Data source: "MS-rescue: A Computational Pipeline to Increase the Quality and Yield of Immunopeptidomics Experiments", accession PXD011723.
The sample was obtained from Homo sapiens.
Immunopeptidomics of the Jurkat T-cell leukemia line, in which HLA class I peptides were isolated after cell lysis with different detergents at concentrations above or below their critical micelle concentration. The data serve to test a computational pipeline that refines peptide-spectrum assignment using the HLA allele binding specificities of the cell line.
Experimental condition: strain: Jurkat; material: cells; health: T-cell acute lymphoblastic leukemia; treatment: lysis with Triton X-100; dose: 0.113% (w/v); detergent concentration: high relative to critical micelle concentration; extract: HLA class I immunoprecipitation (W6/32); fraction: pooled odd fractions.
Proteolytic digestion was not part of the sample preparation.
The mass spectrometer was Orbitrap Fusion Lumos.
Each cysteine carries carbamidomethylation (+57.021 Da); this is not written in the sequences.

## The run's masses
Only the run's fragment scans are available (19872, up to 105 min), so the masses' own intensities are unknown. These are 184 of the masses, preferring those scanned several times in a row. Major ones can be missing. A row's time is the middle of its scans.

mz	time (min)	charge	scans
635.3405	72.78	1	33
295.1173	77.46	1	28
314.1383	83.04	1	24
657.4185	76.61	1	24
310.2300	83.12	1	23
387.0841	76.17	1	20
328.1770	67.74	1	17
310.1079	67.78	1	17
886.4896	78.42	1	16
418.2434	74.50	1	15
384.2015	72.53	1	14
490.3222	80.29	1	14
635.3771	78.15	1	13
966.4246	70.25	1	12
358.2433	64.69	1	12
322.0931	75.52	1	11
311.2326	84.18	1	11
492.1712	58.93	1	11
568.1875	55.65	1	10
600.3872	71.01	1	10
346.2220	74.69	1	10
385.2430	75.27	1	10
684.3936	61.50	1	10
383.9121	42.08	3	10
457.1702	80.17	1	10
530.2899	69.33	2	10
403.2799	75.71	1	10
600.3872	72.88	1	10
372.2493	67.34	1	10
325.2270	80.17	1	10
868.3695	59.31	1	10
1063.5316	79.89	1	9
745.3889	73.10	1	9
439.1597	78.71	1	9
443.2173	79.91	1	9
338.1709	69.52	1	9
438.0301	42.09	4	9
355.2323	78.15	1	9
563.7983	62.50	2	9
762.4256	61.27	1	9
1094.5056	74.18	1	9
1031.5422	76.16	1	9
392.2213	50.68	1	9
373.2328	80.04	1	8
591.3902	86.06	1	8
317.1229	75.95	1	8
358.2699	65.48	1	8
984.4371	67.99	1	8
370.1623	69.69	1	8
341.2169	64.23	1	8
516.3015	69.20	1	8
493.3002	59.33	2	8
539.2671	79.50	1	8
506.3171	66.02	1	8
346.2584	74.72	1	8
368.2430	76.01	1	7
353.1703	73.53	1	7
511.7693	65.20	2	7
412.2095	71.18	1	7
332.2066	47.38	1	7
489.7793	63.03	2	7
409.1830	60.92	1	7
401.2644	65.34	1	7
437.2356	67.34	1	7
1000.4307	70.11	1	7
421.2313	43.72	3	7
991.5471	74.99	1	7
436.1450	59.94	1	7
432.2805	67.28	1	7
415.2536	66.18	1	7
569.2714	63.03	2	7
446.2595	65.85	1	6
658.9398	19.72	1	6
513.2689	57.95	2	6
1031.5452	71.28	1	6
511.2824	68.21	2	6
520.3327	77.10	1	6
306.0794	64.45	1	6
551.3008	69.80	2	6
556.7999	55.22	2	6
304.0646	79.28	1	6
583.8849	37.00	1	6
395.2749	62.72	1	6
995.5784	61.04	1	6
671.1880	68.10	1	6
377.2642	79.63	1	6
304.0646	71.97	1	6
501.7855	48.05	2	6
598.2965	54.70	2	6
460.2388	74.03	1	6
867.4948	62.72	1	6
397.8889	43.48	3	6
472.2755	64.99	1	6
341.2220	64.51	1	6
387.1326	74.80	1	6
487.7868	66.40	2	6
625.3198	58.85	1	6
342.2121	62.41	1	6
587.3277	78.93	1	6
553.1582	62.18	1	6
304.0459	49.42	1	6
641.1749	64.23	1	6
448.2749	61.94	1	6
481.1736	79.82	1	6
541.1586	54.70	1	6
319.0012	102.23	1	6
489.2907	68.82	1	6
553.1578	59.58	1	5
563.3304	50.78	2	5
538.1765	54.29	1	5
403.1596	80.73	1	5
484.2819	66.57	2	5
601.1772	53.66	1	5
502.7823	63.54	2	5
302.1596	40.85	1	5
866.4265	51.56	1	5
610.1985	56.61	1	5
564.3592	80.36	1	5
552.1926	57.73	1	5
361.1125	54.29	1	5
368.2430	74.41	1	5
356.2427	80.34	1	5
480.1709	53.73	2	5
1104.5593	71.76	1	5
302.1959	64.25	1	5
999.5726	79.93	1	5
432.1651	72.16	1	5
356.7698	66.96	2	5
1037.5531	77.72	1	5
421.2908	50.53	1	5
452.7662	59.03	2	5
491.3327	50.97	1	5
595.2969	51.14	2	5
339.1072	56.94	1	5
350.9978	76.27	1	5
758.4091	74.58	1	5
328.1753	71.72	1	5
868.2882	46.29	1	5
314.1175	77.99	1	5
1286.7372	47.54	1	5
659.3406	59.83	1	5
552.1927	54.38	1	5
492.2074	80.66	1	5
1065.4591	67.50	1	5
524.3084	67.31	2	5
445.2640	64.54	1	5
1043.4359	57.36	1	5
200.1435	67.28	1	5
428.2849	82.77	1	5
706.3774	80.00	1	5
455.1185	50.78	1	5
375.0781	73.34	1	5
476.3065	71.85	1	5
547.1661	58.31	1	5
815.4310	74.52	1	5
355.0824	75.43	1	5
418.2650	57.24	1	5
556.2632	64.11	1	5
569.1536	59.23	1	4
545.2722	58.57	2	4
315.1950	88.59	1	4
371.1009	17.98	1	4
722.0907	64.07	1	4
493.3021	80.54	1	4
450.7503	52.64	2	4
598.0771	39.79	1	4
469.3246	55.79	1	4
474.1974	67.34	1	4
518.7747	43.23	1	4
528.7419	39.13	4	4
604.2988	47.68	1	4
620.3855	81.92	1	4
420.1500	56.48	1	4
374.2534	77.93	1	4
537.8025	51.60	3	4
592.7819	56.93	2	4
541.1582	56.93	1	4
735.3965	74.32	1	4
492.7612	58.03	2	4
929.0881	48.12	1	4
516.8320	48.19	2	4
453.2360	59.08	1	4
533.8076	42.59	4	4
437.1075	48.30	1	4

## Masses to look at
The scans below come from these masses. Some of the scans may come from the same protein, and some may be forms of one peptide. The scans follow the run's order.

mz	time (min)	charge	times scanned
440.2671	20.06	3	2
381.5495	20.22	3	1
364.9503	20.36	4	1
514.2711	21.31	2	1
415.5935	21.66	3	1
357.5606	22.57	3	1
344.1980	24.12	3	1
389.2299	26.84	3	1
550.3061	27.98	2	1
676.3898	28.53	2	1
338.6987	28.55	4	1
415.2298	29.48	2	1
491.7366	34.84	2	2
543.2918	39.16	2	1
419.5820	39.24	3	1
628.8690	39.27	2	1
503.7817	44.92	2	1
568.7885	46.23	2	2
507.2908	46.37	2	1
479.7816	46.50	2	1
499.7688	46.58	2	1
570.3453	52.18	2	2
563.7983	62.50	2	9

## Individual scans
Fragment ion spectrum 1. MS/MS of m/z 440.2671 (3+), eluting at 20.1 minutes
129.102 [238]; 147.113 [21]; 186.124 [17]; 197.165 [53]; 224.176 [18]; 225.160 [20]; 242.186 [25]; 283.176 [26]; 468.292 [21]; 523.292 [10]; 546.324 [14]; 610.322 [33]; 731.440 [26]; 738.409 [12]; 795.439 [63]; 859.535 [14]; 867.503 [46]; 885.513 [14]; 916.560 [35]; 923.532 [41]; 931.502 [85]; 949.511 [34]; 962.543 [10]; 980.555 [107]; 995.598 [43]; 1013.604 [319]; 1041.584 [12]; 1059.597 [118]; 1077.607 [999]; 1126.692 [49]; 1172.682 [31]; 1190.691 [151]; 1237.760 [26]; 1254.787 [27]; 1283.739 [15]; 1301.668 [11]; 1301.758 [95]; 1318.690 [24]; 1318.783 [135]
Peptide candidates: {"KLPGKGKSTM[Oxidation]KK": "firm"}
Protein: Heterochromatin protein 1-binding protein 3 (HP1BP3, Q5SSJ5)
Peak identities: 147.11 y1 | 523.29 y4 | 610.32 y5 | 795.44 y7 | 923.53 y8 | 980.56 y9 | 1077.61 y10 | 1190.69 y11 | 242.19 b2 | 1172.68 b11 | 129.10 y1-H2O | 546.32 y5-CH4SO | 731.44 y7-CH4SO | 859.54 y8-CH4SO | 916.56 y9-CH4SO | 962.54 y9-H2O | 1013.60 y10-CH4SO | 1059.60 y10-H2O | 1126.69 y11-CH4SO | 224.18 b2-H2O | 225.16 b2-NH3 | 1318.78 p | 186.12 internal GK | 283.18 internal PGK | 468.29 internal PGKGK

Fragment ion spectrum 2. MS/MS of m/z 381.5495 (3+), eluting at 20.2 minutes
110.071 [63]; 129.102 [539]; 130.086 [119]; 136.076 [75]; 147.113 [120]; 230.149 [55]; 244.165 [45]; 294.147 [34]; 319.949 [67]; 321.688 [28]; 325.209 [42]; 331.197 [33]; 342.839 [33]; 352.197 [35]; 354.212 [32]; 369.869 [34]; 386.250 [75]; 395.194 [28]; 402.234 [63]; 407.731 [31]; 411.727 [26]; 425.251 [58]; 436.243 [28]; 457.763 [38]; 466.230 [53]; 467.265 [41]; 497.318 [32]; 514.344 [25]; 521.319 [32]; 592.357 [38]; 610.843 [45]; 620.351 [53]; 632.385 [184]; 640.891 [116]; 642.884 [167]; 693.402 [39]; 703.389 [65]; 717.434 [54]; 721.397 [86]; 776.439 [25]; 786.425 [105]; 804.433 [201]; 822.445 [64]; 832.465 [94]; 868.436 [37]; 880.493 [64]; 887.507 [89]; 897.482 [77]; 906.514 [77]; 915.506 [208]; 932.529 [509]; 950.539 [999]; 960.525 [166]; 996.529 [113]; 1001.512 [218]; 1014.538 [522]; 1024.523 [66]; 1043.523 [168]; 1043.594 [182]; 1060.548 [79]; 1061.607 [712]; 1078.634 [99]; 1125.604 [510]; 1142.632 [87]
Peptide candidates: {"KTRKYATM[Oxidation]K": "firm"}
Protein: rRNA-processing protein FCF1 homolog (FCF1, Q9Y324)
Peak identities: 147.11 y1 | 294.15 y2 | 395.19 y3 | 466.23 y4 | 1014.54 y8 | 230.15 b2 | 386.25 b3 | 514.34 b4 | 425.25 b7^2+ | 996.53 b8 | 129.10 y1-H2O | 130.09 y1-NH3 | 331.20 y3-CH4SO | 402.23 y4-CH4SO | 950.54 y8-CH4SO | 497.32 b4-NH3 | 832.47 b7-NH3 | 932.53 b8-CH4SO | 1142.63 p | 136.08 Imm-Y

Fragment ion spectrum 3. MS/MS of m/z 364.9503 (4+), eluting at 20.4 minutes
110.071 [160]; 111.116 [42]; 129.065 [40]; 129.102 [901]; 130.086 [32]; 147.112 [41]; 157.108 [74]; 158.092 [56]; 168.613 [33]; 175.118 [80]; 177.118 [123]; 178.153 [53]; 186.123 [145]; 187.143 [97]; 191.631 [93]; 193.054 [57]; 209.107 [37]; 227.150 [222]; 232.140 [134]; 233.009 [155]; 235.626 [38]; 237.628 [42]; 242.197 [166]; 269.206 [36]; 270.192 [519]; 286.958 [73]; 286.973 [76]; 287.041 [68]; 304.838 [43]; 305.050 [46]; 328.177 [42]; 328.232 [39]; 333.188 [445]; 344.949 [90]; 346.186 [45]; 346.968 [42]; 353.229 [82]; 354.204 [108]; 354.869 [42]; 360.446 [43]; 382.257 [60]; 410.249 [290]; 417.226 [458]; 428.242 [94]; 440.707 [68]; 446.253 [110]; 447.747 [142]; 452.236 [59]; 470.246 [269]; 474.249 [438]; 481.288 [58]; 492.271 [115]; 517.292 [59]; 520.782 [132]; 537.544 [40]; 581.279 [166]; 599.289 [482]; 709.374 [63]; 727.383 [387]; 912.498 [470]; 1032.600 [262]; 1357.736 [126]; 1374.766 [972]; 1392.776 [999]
Peptide candidates: {"RLM[Oxidation]GAGKKEHTGR": "firm"}
Protein: Small acidic protein (SMAP, O00193)
Peak identities: 175.12 y1 | 232.14 y2 | 333.19 y3 | 470.25 y4 | 235.63 y4^2+ | 599.29 y5 | 727.38 y6 | 428.24 y7^2+ | 912.50 y8 | 304.84 y8^3+ | 492.27 y9^2+ | 520.78 y10^2+ | 270.19 b2 | 417.23 b3 | 474.25 b4 | 237.63 b4^2+ | 157.11 y1-H2O | 158.09 y1-NH3 | 452.24 y4-H2O | 581.28 y5-H2O | 709.37 y6-H2O | 447.75 y8-H2O^2+ | 353.23 b3-CH4SO | 410.25 b4-CH4SO | 481.29 b5-CH4SO | 242.20 a2 | 446.25 a4 | 360.45 p-H2O^4+ | 129.07 internal GA | 186.12 internal GK | 110.07 Imm-H

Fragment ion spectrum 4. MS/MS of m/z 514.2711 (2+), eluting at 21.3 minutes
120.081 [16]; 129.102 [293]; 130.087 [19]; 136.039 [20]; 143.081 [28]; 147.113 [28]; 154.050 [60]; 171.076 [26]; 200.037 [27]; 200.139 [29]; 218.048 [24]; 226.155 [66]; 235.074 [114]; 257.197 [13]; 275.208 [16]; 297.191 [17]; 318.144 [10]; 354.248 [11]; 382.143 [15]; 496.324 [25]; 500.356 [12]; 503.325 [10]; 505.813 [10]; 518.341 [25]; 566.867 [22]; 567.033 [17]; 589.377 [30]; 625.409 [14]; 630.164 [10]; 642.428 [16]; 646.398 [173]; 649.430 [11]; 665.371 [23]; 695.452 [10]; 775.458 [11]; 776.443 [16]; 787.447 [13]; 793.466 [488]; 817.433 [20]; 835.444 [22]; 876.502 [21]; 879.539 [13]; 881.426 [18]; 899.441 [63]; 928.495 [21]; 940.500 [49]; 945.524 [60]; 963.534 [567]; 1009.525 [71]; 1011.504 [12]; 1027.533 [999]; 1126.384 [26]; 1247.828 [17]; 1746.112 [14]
Peptide candidates: {"SM[Oxidation]FGASRKK": "firm"}
Protein: CCR4-NOT transcription complex subunit 2 (CNOT2, Q9NZN8)
Peak identities: 147.11 y1 | 275.21 y2 | 518.34 y4 | 589.38 y5 | 646.40 y6 | 793.47 y7 | 940.50 y8 | 235.07 b2 | 382.14 b3 | 881.43 b8 | 129.10 y1-H2O | 130.09 y1-NH3 | 257.20 y2-H2O | 775.46 y7-H2O | 776.44 y7-NH3 | 876.50 y8-CH4SO | 171.08 b2-CH4SO | 318.14 b3-CH4SO | 817.43 b8-CH4SO | 1027.53 p | 120.08 Imm-F

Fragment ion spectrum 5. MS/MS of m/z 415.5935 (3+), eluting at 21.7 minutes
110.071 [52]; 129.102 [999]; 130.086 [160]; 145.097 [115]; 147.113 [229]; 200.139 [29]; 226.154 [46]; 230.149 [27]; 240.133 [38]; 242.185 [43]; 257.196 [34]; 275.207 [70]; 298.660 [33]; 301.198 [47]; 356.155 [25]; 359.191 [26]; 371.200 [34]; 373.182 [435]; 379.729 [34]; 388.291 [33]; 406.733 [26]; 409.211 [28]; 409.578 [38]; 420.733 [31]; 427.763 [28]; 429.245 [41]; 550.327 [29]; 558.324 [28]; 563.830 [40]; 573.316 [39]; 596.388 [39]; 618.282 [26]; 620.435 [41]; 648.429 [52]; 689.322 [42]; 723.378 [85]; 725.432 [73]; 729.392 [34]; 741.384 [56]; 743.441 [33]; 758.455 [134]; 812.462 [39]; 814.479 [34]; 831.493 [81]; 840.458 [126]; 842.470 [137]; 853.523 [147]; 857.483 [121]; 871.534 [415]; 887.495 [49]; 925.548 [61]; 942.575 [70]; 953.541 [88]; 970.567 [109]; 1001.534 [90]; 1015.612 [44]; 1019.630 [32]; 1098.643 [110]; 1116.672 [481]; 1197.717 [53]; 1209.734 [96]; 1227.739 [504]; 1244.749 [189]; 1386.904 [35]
Peptide candidates: {"KTRPSSTVIKK": "firm"}
Protein: Heterochromatin protein 1-binding protein 3 (HP1BP3, Q5SSJ5)
Peak identities: 147.11 y1 | 275.21 y2 | 388.29 y3 | 1116.67 y10 | 230.15 b2 | 857.48 b8 | 429.25 b8^2+ | 970.57 b9 | 129.10 y1-H2O | 130.09 y1-NH3 | 257.20 y2-H2O | 550.33 y10-NH3^2+ | 741.38 b7-NH3 | 371.20 b7-NH3^2+ | 840.46 b8-NH3 | 420.73 b8-NH3^2+ | 953.54 b9-NH3 | 942.58 a9

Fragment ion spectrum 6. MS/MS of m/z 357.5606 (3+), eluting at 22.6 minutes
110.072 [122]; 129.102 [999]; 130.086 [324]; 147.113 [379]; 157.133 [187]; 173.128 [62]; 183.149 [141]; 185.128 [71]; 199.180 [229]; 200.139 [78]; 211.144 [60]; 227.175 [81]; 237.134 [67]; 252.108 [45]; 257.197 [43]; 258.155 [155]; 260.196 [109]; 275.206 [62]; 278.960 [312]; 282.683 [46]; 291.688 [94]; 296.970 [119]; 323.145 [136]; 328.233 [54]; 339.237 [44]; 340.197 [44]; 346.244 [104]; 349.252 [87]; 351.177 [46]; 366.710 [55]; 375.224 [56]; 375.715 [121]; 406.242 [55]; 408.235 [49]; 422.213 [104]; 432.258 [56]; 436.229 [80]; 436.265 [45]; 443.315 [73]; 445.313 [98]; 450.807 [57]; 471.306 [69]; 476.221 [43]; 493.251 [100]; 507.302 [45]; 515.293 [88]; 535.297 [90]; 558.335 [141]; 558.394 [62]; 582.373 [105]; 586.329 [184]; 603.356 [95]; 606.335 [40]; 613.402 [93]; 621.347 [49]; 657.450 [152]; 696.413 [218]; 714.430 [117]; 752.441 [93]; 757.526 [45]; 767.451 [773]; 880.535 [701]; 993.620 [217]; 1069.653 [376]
Peptide candidates: {"RTVTGAKPLK": "firm"}
Protein: Kinesin-like protein KIF22 (KIF22, Q14807)
Peak identities: 147.11 y1 | 260.20 y2 | 613.40 y6 | 258.16 b2 | 515.29 b5 | 586.33 b6 | 714.43 b7 | 406.24 b8^2+ | 129.10 y1-H2O | 130.09 y1-NH3 | 339.24 y3-H2O | 340.20 b3-NH3 | 696.41 b7-H2O | 558.34 a6

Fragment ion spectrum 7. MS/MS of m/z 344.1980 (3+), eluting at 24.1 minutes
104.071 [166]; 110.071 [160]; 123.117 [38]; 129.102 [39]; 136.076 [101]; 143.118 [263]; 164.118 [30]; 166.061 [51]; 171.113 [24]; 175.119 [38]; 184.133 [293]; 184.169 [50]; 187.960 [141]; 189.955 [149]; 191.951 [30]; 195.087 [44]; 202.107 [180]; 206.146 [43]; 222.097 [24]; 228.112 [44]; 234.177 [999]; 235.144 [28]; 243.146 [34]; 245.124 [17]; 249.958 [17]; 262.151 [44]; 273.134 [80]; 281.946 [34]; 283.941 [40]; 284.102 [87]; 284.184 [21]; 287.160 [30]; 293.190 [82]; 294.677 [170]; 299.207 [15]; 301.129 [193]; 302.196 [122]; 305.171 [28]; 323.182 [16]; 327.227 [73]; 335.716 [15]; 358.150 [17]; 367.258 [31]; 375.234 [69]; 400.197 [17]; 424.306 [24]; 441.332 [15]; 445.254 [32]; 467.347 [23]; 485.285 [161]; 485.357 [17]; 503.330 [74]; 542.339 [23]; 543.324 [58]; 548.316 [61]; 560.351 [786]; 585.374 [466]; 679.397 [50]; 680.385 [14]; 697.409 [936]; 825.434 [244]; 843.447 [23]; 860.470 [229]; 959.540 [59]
Peptide candidates: {"AVYHGKISR": "firm"}
Protein: SH2 domain-containing protein 1A (SH2D1A, O60880)
Peak identities: 175.12 y1 | 262.15 y2 | 375.23 y3 | 503.33 y4 | 560.35 y5 | 697.41 y6 | 860.47 y7 | 959.54 y8 | 171.11 b2 | 245.12 y2-NH3 | 542.34 y5-H2O | 543.32 y5-NH3 | 679.40 y6-H2O | 680.39 y6-NH3 | 843.45 y7-NH3 | 143.12 a2 | 299.21 internal GKI | 323.18 internal HGK | 358.15 internal YHG | 400.20 internal VYH | 110.07 Imm-H | 136.08 Imm-Y

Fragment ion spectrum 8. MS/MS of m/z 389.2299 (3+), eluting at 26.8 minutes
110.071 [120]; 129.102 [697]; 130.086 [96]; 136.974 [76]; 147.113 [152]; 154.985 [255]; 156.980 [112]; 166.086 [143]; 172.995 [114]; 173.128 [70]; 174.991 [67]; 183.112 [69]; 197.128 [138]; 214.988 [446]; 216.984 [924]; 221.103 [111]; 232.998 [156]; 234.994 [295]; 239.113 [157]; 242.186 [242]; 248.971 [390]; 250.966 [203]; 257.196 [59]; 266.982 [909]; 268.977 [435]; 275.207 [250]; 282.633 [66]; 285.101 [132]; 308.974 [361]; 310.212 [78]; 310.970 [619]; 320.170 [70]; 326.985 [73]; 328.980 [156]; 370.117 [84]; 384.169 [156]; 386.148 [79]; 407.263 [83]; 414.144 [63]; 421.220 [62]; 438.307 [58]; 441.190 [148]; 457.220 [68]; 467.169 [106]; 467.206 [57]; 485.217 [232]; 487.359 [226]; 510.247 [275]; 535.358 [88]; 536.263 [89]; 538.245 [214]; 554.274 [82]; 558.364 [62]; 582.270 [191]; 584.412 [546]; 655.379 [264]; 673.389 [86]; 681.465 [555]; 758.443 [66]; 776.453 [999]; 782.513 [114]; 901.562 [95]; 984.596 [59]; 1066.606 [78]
Peptide candidates: {"VM[Oxidation]HTPPVLKK": "firm"}
Protein: Proliferation marker protein Ki-67 (MKI67, P46013)
Peak identities: 147.11 y1 | 275.21 y2 | 487.36 y4 | 584.41 y5 | 681.47 y6 | 782.51 y7 | 1066.61 y9 | 384.17 b3 | 485.22 b4 | 582.27 b5 | 129.10 y1-H2O | 130.09 y1-NH3 | 257.20 y2-H2O | 901.56 y8-H2O | 183.11 b2-CH4SO | 320.17 b3-CH4SO | 421.22 b4-CH4SO | 467.21 b4-H2O | 282.63 b5-H2O^2+ | 457.22 a4 | 554.27 a5 | 310.21 internal PVL | 386.15 internal M[Oxidation]HT | 407.26 internal PPVL | 438.31 internal PVLK | 535.36 internal PPVLK | 110.07 Imm-H

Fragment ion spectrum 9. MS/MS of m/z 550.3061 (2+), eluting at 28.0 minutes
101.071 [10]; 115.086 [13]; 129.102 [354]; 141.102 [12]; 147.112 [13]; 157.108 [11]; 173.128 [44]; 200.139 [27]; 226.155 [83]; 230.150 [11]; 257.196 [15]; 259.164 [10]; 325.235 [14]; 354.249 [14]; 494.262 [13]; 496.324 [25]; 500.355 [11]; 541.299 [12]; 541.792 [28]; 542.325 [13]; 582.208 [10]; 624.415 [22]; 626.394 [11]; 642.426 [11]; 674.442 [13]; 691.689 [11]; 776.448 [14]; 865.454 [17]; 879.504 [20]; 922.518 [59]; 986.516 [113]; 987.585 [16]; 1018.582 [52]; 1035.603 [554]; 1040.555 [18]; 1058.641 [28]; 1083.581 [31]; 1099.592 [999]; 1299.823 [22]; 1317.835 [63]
Peptide candidates: no confident match

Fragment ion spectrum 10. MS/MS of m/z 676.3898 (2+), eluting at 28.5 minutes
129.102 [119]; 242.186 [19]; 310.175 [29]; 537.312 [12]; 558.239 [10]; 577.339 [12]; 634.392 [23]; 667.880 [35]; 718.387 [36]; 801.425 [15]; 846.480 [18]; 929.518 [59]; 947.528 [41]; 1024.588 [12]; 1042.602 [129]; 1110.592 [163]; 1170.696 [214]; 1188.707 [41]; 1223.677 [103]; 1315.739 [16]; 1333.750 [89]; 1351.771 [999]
Peptide candidates: {"KLYTKHGTLKY": "firm"}
Protein: BOS complex subunit NOMO1 (NOMO1, Q15155) (or a close relative)
Peak identities: 310.18 y2 | 718.39 y6 | 846.48 y7 | 947.53 y8 | 1110.59 y9 | 1223.68 y10 | 242.19 b2 | 634.39 b5 | 929.52 b8 | 1042.60 b9 | 1170.70 b10 | 1024.59 b9-H2O | 577.34 b10-NH3^2+ | 667.88 p-NH3^2+ | 1351.77 p

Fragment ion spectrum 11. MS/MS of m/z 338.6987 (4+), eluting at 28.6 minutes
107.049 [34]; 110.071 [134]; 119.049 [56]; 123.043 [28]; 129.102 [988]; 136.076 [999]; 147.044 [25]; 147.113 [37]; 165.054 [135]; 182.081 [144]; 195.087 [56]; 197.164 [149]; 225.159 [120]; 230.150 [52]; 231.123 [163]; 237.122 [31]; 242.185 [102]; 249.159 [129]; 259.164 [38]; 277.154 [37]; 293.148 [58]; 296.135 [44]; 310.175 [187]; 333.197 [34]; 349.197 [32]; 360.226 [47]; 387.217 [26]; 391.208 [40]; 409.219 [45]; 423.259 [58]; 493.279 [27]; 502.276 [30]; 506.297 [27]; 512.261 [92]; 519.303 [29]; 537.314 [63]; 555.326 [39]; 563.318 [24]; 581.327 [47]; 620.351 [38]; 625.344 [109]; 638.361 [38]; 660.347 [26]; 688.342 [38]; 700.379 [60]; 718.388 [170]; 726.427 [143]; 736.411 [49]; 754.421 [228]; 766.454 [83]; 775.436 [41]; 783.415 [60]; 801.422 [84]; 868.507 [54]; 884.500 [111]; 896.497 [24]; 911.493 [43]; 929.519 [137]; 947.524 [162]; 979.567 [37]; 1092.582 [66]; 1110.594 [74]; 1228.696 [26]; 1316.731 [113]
The same neutral mass as scan 10, at another charge and at about the same time. Recurring here: that scan's b2, b8, y2, y6, y8 and y9.
Peptide candidates: {"KLYTKHGTLKY": "firm"}
Protein: BOS complex subunit NOMO1 (NOMO1, Q15155) (or a close relative)
Peak identities: 182.08 y1 | 310.18 y2 | 423.26 y3 | 581.33 y5 | 718.39 y6 | 947.52 y8 | 1110.59 y9 | 242.19 b2 | 506.30 b4 | 929.52 b8 | 293.15 y2-NH3 | 563.32 y5-H2O | 700.38 y6-H2O | 1092.58 y9-H2O | 225.16 b2-NH3 | 754.42 b6-NH3 | 195.09 internal HG | 230.15 internal TK | 249.16 internal LY-CO | 277.15 internal LY | 296.14 internal HGT | 409.22 internal HGTL | 110.07 Imm-H | 136.08 Imm-Y

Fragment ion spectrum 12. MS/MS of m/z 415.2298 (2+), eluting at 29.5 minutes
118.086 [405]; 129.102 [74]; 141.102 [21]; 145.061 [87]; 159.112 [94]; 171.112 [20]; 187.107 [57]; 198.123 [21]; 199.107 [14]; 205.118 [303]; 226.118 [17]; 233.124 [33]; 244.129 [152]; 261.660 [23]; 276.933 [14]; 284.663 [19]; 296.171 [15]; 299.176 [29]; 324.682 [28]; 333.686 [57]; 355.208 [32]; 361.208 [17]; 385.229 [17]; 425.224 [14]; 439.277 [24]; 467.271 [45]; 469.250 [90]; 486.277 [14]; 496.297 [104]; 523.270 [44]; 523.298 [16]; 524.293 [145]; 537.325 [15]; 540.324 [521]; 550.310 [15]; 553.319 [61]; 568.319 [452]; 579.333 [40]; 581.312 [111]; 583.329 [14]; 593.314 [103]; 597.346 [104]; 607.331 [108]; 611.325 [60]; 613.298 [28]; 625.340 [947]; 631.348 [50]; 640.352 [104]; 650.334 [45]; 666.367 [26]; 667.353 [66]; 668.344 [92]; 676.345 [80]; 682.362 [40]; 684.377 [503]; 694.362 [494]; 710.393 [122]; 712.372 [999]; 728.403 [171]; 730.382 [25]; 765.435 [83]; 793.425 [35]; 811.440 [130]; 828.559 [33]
Peptide candidates: {"TPRGGVGSV": "firm"}
Protein: Kelch-like protein 8 (KLHL8, Q9P2G9)
Peak identities: 118.09 y1 | 205.12 y2 | 361.21 y4 | 631.35 y7 | 728.40 y8 | 199.11 b2 | 355.21 b3 | 469.25 b5 | 568.32 b6 | 284.66 b6^2+ | 625.34 b7 | 712.37 b8 | 187.11 y2-H2O | 244.13 y3-H2O | 710.39 y8-H2O | 550.31 b6-H2O | 607.33 b7-H2O | 694.36 b8-H2O | 171.11 a2 | 540.32 a6 | 597.35 a7 | 684.38 a8 | 145.06 internal GS | 467.27 internal PRGGV | 524.29 internal PRGGVG

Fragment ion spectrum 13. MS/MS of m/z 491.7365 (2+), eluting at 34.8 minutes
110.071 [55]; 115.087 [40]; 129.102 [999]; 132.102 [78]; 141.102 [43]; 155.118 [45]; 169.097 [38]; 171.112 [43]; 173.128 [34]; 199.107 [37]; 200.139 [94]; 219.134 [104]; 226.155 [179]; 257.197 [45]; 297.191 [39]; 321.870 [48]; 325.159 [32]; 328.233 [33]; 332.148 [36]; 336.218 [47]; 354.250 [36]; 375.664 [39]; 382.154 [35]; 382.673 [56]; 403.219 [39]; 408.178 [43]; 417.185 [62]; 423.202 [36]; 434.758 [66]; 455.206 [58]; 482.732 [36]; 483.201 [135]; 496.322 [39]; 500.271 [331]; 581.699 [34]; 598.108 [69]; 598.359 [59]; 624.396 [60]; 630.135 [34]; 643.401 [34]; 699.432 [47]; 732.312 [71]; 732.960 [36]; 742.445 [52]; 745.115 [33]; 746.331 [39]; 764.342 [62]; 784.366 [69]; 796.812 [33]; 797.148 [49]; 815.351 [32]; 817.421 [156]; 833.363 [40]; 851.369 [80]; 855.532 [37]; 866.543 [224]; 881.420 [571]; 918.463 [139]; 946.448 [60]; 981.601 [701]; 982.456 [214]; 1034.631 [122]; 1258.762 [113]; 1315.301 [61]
Peptide candidates: {"TPM[Oxidation]HPPSSL": "firm"}
Protein: Trans-acting T-cell-specific transcription factor GATA-3 (GATA3, P23771)
Peak identities: 132.10 y1 | 219.13 y2 | 403.22 y4 | 500.27 y5 | 784.37 y7 | 881.42 y8 | 199.11 b2 | 483.20 b4 | 764.34 b7 | 382.67 b7^2+ | 851.37 b8 | 817.42 y8-CH4SO | 746.33 b7-H2O | 833.36 b8-H2O | 417.19 b8-H2O^2+ | 171.11 a2 | 455.21 a4 | 482.73 p-H2O^2+ | 382.15 internal PM[Oxidation]H | 110.07 Imm-H

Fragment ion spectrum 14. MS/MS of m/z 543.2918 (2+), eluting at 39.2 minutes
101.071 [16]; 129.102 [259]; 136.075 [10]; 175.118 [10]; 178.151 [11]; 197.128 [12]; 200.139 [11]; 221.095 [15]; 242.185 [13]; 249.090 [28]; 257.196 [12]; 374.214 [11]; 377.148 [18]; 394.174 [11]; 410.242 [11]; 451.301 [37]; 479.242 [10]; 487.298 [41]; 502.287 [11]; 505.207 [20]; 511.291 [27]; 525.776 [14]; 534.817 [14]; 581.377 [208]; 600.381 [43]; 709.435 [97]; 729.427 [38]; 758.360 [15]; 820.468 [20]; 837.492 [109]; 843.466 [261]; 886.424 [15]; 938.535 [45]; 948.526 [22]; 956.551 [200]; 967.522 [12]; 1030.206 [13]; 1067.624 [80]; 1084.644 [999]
Peptide candidates: {"M[Oxidation]TQQPRPVL": "firm"}
Protein: H/ACA ribonucleoprotein complex subunit 3 (NOP10, Q9NPE3)
Peak identities: 581.38 y5 | 709.44 y6 | 837.49 y7 | 938.54 y8 | 249.09 b2 | 377.15 b3 | 505.21 b4 | 758.36 b6 | 820.47 y7-NH3 | 221.10 a2 | 511.29 p-CH4SO^2+ | 101.07 Imm-Q

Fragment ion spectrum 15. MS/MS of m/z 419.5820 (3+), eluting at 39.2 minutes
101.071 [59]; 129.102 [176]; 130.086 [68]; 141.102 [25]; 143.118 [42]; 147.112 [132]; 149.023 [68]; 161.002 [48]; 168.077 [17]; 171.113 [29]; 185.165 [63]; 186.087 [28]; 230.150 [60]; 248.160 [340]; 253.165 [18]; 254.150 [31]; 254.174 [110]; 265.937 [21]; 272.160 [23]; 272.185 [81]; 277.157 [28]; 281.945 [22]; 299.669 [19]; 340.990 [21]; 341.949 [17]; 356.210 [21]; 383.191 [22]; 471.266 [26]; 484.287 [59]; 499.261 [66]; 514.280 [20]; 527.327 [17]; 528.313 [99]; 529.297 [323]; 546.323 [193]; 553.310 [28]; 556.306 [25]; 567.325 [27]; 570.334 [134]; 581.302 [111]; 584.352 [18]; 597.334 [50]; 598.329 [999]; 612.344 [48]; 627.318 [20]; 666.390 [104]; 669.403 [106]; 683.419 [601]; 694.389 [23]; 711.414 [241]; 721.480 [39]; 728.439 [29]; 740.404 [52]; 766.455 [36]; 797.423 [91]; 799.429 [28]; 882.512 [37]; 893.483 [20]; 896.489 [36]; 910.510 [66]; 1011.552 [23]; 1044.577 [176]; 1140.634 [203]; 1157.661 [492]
Peptide candidates: {"VLRDNIQGITK": "firm"}
Protein: Histone H4 (H4C1, P62805)
Peak identities: 147.11 y1 | 248.16 y2 | 546.32 y5 | 1044.58 y9 | 1157.66 y10 | 484.29 b4 | 598.33 b5 | 299.67 b5^2+ | 711.41 b6 | 356.21 b6^2+ | 896.49 b8 | 129.10 y1-H2O | 130.09 y1-NH3 | 230.15 y2-H2O | 528.31 y5-H2O | 529.30 y5-NH3 | 514.28 y9-NH3^2+ | 1140.63 y10-NH3 | 570.33 y10-H2O^2+ | 581.30 b5-NH3 | 694.39 b6-NH3 | 185.17 a2 | 683.42 a6 | 143.12 internal GI-CO | 171.11 internal GI | 186.09 internal QG | 254.15 internal GIT-H2O | 272.16 internal GIT | 499.26 internal LRDN | 101.07 Imm-Q

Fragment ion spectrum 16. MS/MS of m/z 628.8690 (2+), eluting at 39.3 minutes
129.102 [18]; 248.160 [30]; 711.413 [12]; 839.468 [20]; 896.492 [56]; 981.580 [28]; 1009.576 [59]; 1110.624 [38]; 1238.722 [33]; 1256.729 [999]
Same neutral mass as scan 15, in a different charge state and at about the same time. The peaks in common include scan 15's b6, b8 and y2.
Peptide candidates: {"VLRDNIQGITK": "firm"}
Protein: Histone H4 (H4C1, P62805)
Peak identities: 248.16 y2 | 711.41 b6 | 839.47 b7 | 896.49 b8 | 1009.58 b9 | 1110.62 b10 | 129.10 y1-H2O | 981.58 a9 | 1256.73 p

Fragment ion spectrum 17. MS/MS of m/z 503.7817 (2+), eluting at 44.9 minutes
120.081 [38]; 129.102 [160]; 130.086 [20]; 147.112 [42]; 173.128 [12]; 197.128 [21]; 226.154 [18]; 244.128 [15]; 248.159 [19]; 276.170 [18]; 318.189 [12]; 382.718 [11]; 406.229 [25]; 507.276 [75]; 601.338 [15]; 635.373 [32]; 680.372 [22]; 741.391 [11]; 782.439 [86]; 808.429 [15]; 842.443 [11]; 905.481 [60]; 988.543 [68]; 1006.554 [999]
Peptide candidates: {"[Gln->pyro-Glu]-QIFKTSATK": "firm"}
Protein: ADP-ribosylation factor-like protein 1 (ARL1, P40616)
Peak identities: 147.11 y1 | 248.16 y2 | 406.23 y4 | 507.28 y5 | 635.37 y6 | 318.19 y6^2+ | 782.44 y7 | 601.34 b5 | 129.10 y1-H2O | 130.09 y1-NH3 | 382.72 y7-H2O^2+ | 741.39 b7-H2O | 842.44 b8-H2O | 197.13 a2 | 1006.55 p | 120.08 Imm-F

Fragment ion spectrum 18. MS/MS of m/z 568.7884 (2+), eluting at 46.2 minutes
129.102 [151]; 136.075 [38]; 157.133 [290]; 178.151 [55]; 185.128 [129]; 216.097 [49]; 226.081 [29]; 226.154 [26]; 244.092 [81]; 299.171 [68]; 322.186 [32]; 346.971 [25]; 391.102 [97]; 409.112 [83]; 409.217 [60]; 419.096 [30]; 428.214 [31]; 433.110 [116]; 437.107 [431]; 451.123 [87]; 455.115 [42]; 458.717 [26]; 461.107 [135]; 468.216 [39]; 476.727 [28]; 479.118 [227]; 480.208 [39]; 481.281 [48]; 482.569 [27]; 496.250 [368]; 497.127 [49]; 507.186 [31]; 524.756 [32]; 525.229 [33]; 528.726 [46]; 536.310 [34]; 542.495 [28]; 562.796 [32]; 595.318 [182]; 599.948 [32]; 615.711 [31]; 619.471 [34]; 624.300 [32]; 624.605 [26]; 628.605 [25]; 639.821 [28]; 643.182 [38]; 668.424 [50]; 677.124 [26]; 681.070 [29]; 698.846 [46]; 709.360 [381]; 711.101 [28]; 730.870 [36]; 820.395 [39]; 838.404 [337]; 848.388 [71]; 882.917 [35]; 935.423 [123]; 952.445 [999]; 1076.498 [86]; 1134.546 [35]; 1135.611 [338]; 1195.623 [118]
Peptide candidates: {"ALNENVSSFR": "firm"}
Protein: UV radiation resistance-associated gene protein (UVRAG, Q9P2Y5)
Peak identities: 322.19 y2 | 409.22 y3 | 496.25 y4 | 595.32 y5 | 709.36 y6 | 838.40 y7 | 952.45 y8 | 476.73 y8^2+ | 185.13 b2 | 299.17 b3 | 428.21 b4 | 820.40 y7-H2O | 935.42 y8-NH3 | 468.22 y8-NH3^2+ | 524.76 y9-NH3^2+ | 525.23 b5-NH3 | 624.30 b6-NH3 | 157.13 a2 | 216.10 internal NE-CO | 226.08 internal NE-H2O | 244.09 internal NE

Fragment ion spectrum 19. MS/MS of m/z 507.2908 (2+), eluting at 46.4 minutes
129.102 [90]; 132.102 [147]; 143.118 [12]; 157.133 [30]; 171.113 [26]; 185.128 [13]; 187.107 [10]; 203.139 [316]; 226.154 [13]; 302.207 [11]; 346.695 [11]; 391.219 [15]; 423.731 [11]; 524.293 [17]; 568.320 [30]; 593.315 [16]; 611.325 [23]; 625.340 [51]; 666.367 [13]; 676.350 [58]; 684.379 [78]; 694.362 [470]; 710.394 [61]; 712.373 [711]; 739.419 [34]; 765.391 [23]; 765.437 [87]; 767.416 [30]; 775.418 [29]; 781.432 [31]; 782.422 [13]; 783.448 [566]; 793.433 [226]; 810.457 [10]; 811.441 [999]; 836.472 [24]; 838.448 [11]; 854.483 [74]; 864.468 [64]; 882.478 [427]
Against scan 12, this peptide measures about 184.12 Da heavier. Recurring here: scan 12's b6, b7 and b8. Moved by the same mass: scan 12's y1 to 302.21 (y3 here).
Peptide candidates: {"TPRGGVGSVAL": "firm"}
Protein: Kelch-like protein 8 (KLHL8, Q9P2G9)
Peak identities: 132.10 y1 | 203.14 y2 | 302.21 y3 | 568.32 b6 | 625.34 b7 | 712.37 b8 | 811.44 b9 | 882.48 b10 | 185.13 y2-H2O | 694.36 b8-H2O | 793.43 b9-H2O | 864.47 b10-H2O | 171.11 a2 | 684.38 a8 | 783.45 a9 | 854.48 a10 | 187.11 internal SV | 524.29 internal PRGGVG

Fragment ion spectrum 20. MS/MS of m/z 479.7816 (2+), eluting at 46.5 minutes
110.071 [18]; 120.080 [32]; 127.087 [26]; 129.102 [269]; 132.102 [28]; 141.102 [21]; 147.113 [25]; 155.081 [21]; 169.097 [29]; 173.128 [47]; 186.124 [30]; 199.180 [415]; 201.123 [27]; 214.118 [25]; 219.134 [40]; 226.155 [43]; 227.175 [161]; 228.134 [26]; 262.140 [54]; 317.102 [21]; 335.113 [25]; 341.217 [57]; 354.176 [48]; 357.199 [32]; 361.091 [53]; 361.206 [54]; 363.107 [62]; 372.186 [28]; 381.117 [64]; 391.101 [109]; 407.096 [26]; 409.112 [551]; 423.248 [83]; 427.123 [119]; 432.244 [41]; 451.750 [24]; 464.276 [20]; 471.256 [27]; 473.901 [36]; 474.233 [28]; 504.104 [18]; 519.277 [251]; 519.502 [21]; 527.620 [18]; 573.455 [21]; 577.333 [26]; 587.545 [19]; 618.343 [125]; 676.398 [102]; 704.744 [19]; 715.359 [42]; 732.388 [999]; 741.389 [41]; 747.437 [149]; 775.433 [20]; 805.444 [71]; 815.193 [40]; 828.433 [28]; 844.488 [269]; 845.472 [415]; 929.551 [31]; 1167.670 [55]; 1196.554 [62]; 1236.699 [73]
Peptide candidates: {"ILNVSAVDK": "firm"}
Protein: Heat shock cognate 71 kDa protein (HSPA8, P11142)
Peak identities: 147.11 y1 | 262.14 y2 | 361.21 y3 | 432.24 y4 | 519.28 y5 | 618.34 y6 | 732.39 y7 | 845.47 y8 | 227.18 b2 | 341.22 b3 | 129.10 y1-H2O | 715.36 y7-NH3 | 199.18 a2 | 186.12 internal NV-CO | 214.12 internal NV | 228.13 internal LN | 372.19 internal NVSA

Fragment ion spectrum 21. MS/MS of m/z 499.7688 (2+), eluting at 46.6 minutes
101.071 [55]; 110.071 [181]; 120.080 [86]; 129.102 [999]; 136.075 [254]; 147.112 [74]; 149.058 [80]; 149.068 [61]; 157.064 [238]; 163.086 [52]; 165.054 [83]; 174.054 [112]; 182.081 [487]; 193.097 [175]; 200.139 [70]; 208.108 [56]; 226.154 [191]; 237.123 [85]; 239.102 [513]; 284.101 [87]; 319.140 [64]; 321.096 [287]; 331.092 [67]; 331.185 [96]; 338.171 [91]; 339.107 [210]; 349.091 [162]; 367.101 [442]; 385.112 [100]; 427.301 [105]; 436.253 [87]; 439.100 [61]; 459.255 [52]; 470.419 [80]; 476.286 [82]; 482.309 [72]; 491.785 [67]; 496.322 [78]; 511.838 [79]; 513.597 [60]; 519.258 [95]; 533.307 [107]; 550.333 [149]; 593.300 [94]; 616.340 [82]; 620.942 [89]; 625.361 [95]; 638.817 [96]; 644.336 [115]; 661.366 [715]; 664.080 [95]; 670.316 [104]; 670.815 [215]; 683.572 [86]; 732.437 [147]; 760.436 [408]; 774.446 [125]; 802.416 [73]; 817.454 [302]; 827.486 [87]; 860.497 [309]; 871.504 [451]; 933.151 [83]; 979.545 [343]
Peptide candidates: {"KLYAGQVGY": "firm"}
Protein: Translation factor GUF1, mitochondrial (GUF1, Q8N442)
Peak identities: 182.08 y1 | 239.10 y2 | 338.17 y3 | 476.29 b4 | 533.31 b5 | 661.37 b6 | 331.19 b6^2+ | 760.44 b7 | 817.45 b8 | 459.26 b4-NH3 | 644.34 b6-NH3 | 732.44 a7 | 101.07 Imm-Q | 136.08 Imm-Y

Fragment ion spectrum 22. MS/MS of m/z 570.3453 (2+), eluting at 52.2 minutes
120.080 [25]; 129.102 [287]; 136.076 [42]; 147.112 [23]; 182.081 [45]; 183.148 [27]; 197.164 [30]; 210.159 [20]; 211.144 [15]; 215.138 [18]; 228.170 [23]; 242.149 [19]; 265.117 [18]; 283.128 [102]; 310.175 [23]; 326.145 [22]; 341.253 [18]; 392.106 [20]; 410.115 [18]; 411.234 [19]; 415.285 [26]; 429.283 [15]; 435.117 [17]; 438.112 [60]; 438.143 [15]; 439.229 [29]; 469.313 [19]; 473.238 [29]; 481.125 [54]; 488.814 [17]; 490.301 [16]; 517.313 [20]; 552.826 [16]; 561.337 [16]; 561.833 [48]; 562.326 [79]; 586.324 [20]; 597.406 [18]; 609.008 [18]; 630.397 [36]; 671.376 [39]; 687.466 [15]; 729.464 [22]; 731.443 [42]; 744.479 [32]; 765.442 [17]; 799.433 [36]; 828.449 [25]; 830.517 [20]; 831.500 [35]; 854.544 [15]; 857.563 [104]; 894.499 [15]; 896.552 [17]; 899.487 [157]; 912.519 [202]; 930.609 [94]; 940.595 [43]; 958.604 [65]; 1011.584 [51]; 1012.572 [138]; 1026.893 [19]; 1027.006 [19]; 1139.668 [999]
Peptide candidates: {"KVLQKFLTY": "firm"}
Protein: E3 ubiquitin-protein transferase RMND5B (RMND5B, Q96G75)
Peak identities: 182.08 y1 | 283.13 y2 | 671.38 y5 | 799.43 y6 | 912.52 y7 | 1011.58 y8 | 228.17 b2 | 341.25 b3 | 469.31 b4 | 597.41 b5 | 744.48 b6 | 857.56 b7 | 429.28 b7^2+ | 958.60 b8 | 265.12 y2-H2O | 894.50 y7-H2O | 210.16 b2-H2O | 211.14 b2-NH3 | 940.60 b8-H2O | 930.61 a8 | 561.34 p-H2O^2+ | 561.83 p-NH3^2+ | 490.30 internal KFLT | 517.31 internal LQKF | 120.08 Imm-F | 136.08 Imm-Y
Looks chimeric with: KLAEILYYK (2+), giving 147.11 y1 | 310.18 y2 | 473.24 y3 | 586.32 y4 | 828.45 y6 | 831.50 b7 | 899.49 y7 | 1012.57 y8

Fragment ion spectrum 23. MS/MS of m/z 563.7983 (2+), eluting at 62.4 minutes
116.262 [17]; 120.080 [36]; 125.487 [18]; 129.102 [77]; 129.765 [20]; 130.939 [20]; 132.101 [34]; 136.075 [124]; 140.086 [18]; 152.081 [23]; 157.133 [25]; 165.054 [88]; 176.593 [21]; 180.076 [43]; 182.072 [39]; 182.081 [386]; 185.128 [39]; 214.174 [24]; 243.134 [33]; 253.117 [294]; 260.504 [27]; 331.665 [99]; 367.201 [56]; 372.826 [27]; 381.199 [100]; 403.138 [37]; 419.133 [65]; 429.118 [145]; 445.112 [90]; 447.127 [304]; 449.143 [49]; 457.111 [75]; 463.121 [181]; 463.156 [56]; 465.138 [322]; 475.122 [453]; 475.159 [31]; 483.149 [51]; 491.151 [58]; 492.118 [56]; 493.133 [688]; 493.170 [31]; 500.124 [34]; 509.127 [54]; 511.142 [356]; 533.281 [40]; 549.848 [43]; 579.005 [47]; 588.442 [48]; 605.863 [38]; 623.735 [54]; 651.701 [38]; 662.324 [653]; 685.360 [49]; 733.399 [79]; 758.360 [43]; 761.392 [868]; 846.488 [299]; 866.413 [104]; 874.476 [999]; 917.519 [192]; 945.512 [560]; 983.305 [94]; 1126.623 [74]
Peptide candidates: {"RTFQEVLAY": "firm"}
Protein: Focadhesin (FOCAD, Q5VW36)
Peak identities: 182.08 y1 | 253.12 y2 | 533.28 b4 | 662.32 b5 | 331.67 b5^2+ | 761.39 b6 | 381.20 b6^2+ | 874.48 b7 | 945.51 b8 | 733.40 a6 | 917.52 a8 | 157.13 internal LA-CO | 185.13 internal LA | 120.08 Imm-F | 136.08 Imm-Y

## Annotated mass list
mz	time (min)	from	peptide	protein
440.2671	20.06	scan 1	KLPGKGKSTM[Oxidation]KK	HP1BP3
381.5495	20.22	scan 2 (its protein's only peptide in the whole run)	KTRKYATM[Oxidation]K	FCF1 (rests on one peptide)
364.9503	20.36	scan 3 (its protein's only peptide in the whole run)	RLM[Oxidation]GAGKKEHTGR	SMAP (rests on one peptide)
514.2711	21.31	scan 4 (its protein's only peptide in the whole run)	SM[Oxidation]FGASRKK	CNOT2 (rests on one peptide)
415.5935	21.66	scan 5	KTRPSSTVIKK	HP1BP3
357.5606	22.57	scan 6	RTVTGAKPLK	KIF22
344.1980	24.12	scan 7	AVYHGKISR	SH2D1A
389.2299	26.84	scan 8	VM[Oxidation]HTPPVLKK	MKI67
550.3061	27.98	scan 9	no label	-
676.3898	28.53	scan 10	KLYTKHGTLKY	NOMO1 (or a close relative)
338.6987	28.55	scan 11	KLYTKHGTLKY	NOMO1 (or a close relative)
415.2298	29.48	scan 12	TPRGGVGSV	KLHL8
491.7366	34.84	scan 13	TPM[Oxidation]HPPSSL	GATA3
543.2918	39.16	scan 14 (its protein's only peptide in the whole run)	M[Oxidation]TQQPRPVL	NOP10 (rests on one peptide)
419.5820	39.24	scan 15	VLRDNIQGITK	H4C1
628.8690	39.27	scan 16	VLRDNIQGITK	H4C1
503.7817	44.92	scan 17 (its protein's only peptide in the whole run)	[Gln->pyro-Glu]-QIFKTSATK	ARL1 (rests on one peptide)
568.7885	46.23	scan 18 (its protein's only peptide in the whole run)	ALNENVSSFR	UVRAG (rests on one peptide)
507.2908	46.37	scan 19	TPRGGVGSVAL	KLHL8
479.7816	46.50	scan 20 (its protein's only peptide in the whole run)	ILNVSAVDK	HSPA8 (rests on one peptide)
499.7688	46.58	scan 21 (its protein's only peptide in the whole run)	KLYAGQVGY	GUF1 (rests on one peptide)
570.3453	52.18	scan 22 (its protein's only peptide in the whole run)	KVLQKFLTY	RMND5B (rests on one peptide)
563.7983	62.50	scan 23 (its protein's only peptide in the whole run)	RTFQEVLAY	FOCAD (rests on one peptide)

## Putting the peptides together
- Scans 1 and 5: 2 peptides of Heterochromatin protein 1-binding protein 3 (HP1BP3, Q5SSJ5). These scans cover residues 508-518 and 536-547 of its 553 residues.
- Scans 12 and 19: 2 peptides of Kelch-like protein 8 (KLHL8, Q9P2G9). These scans cover residues 448-458 of its 620 residues.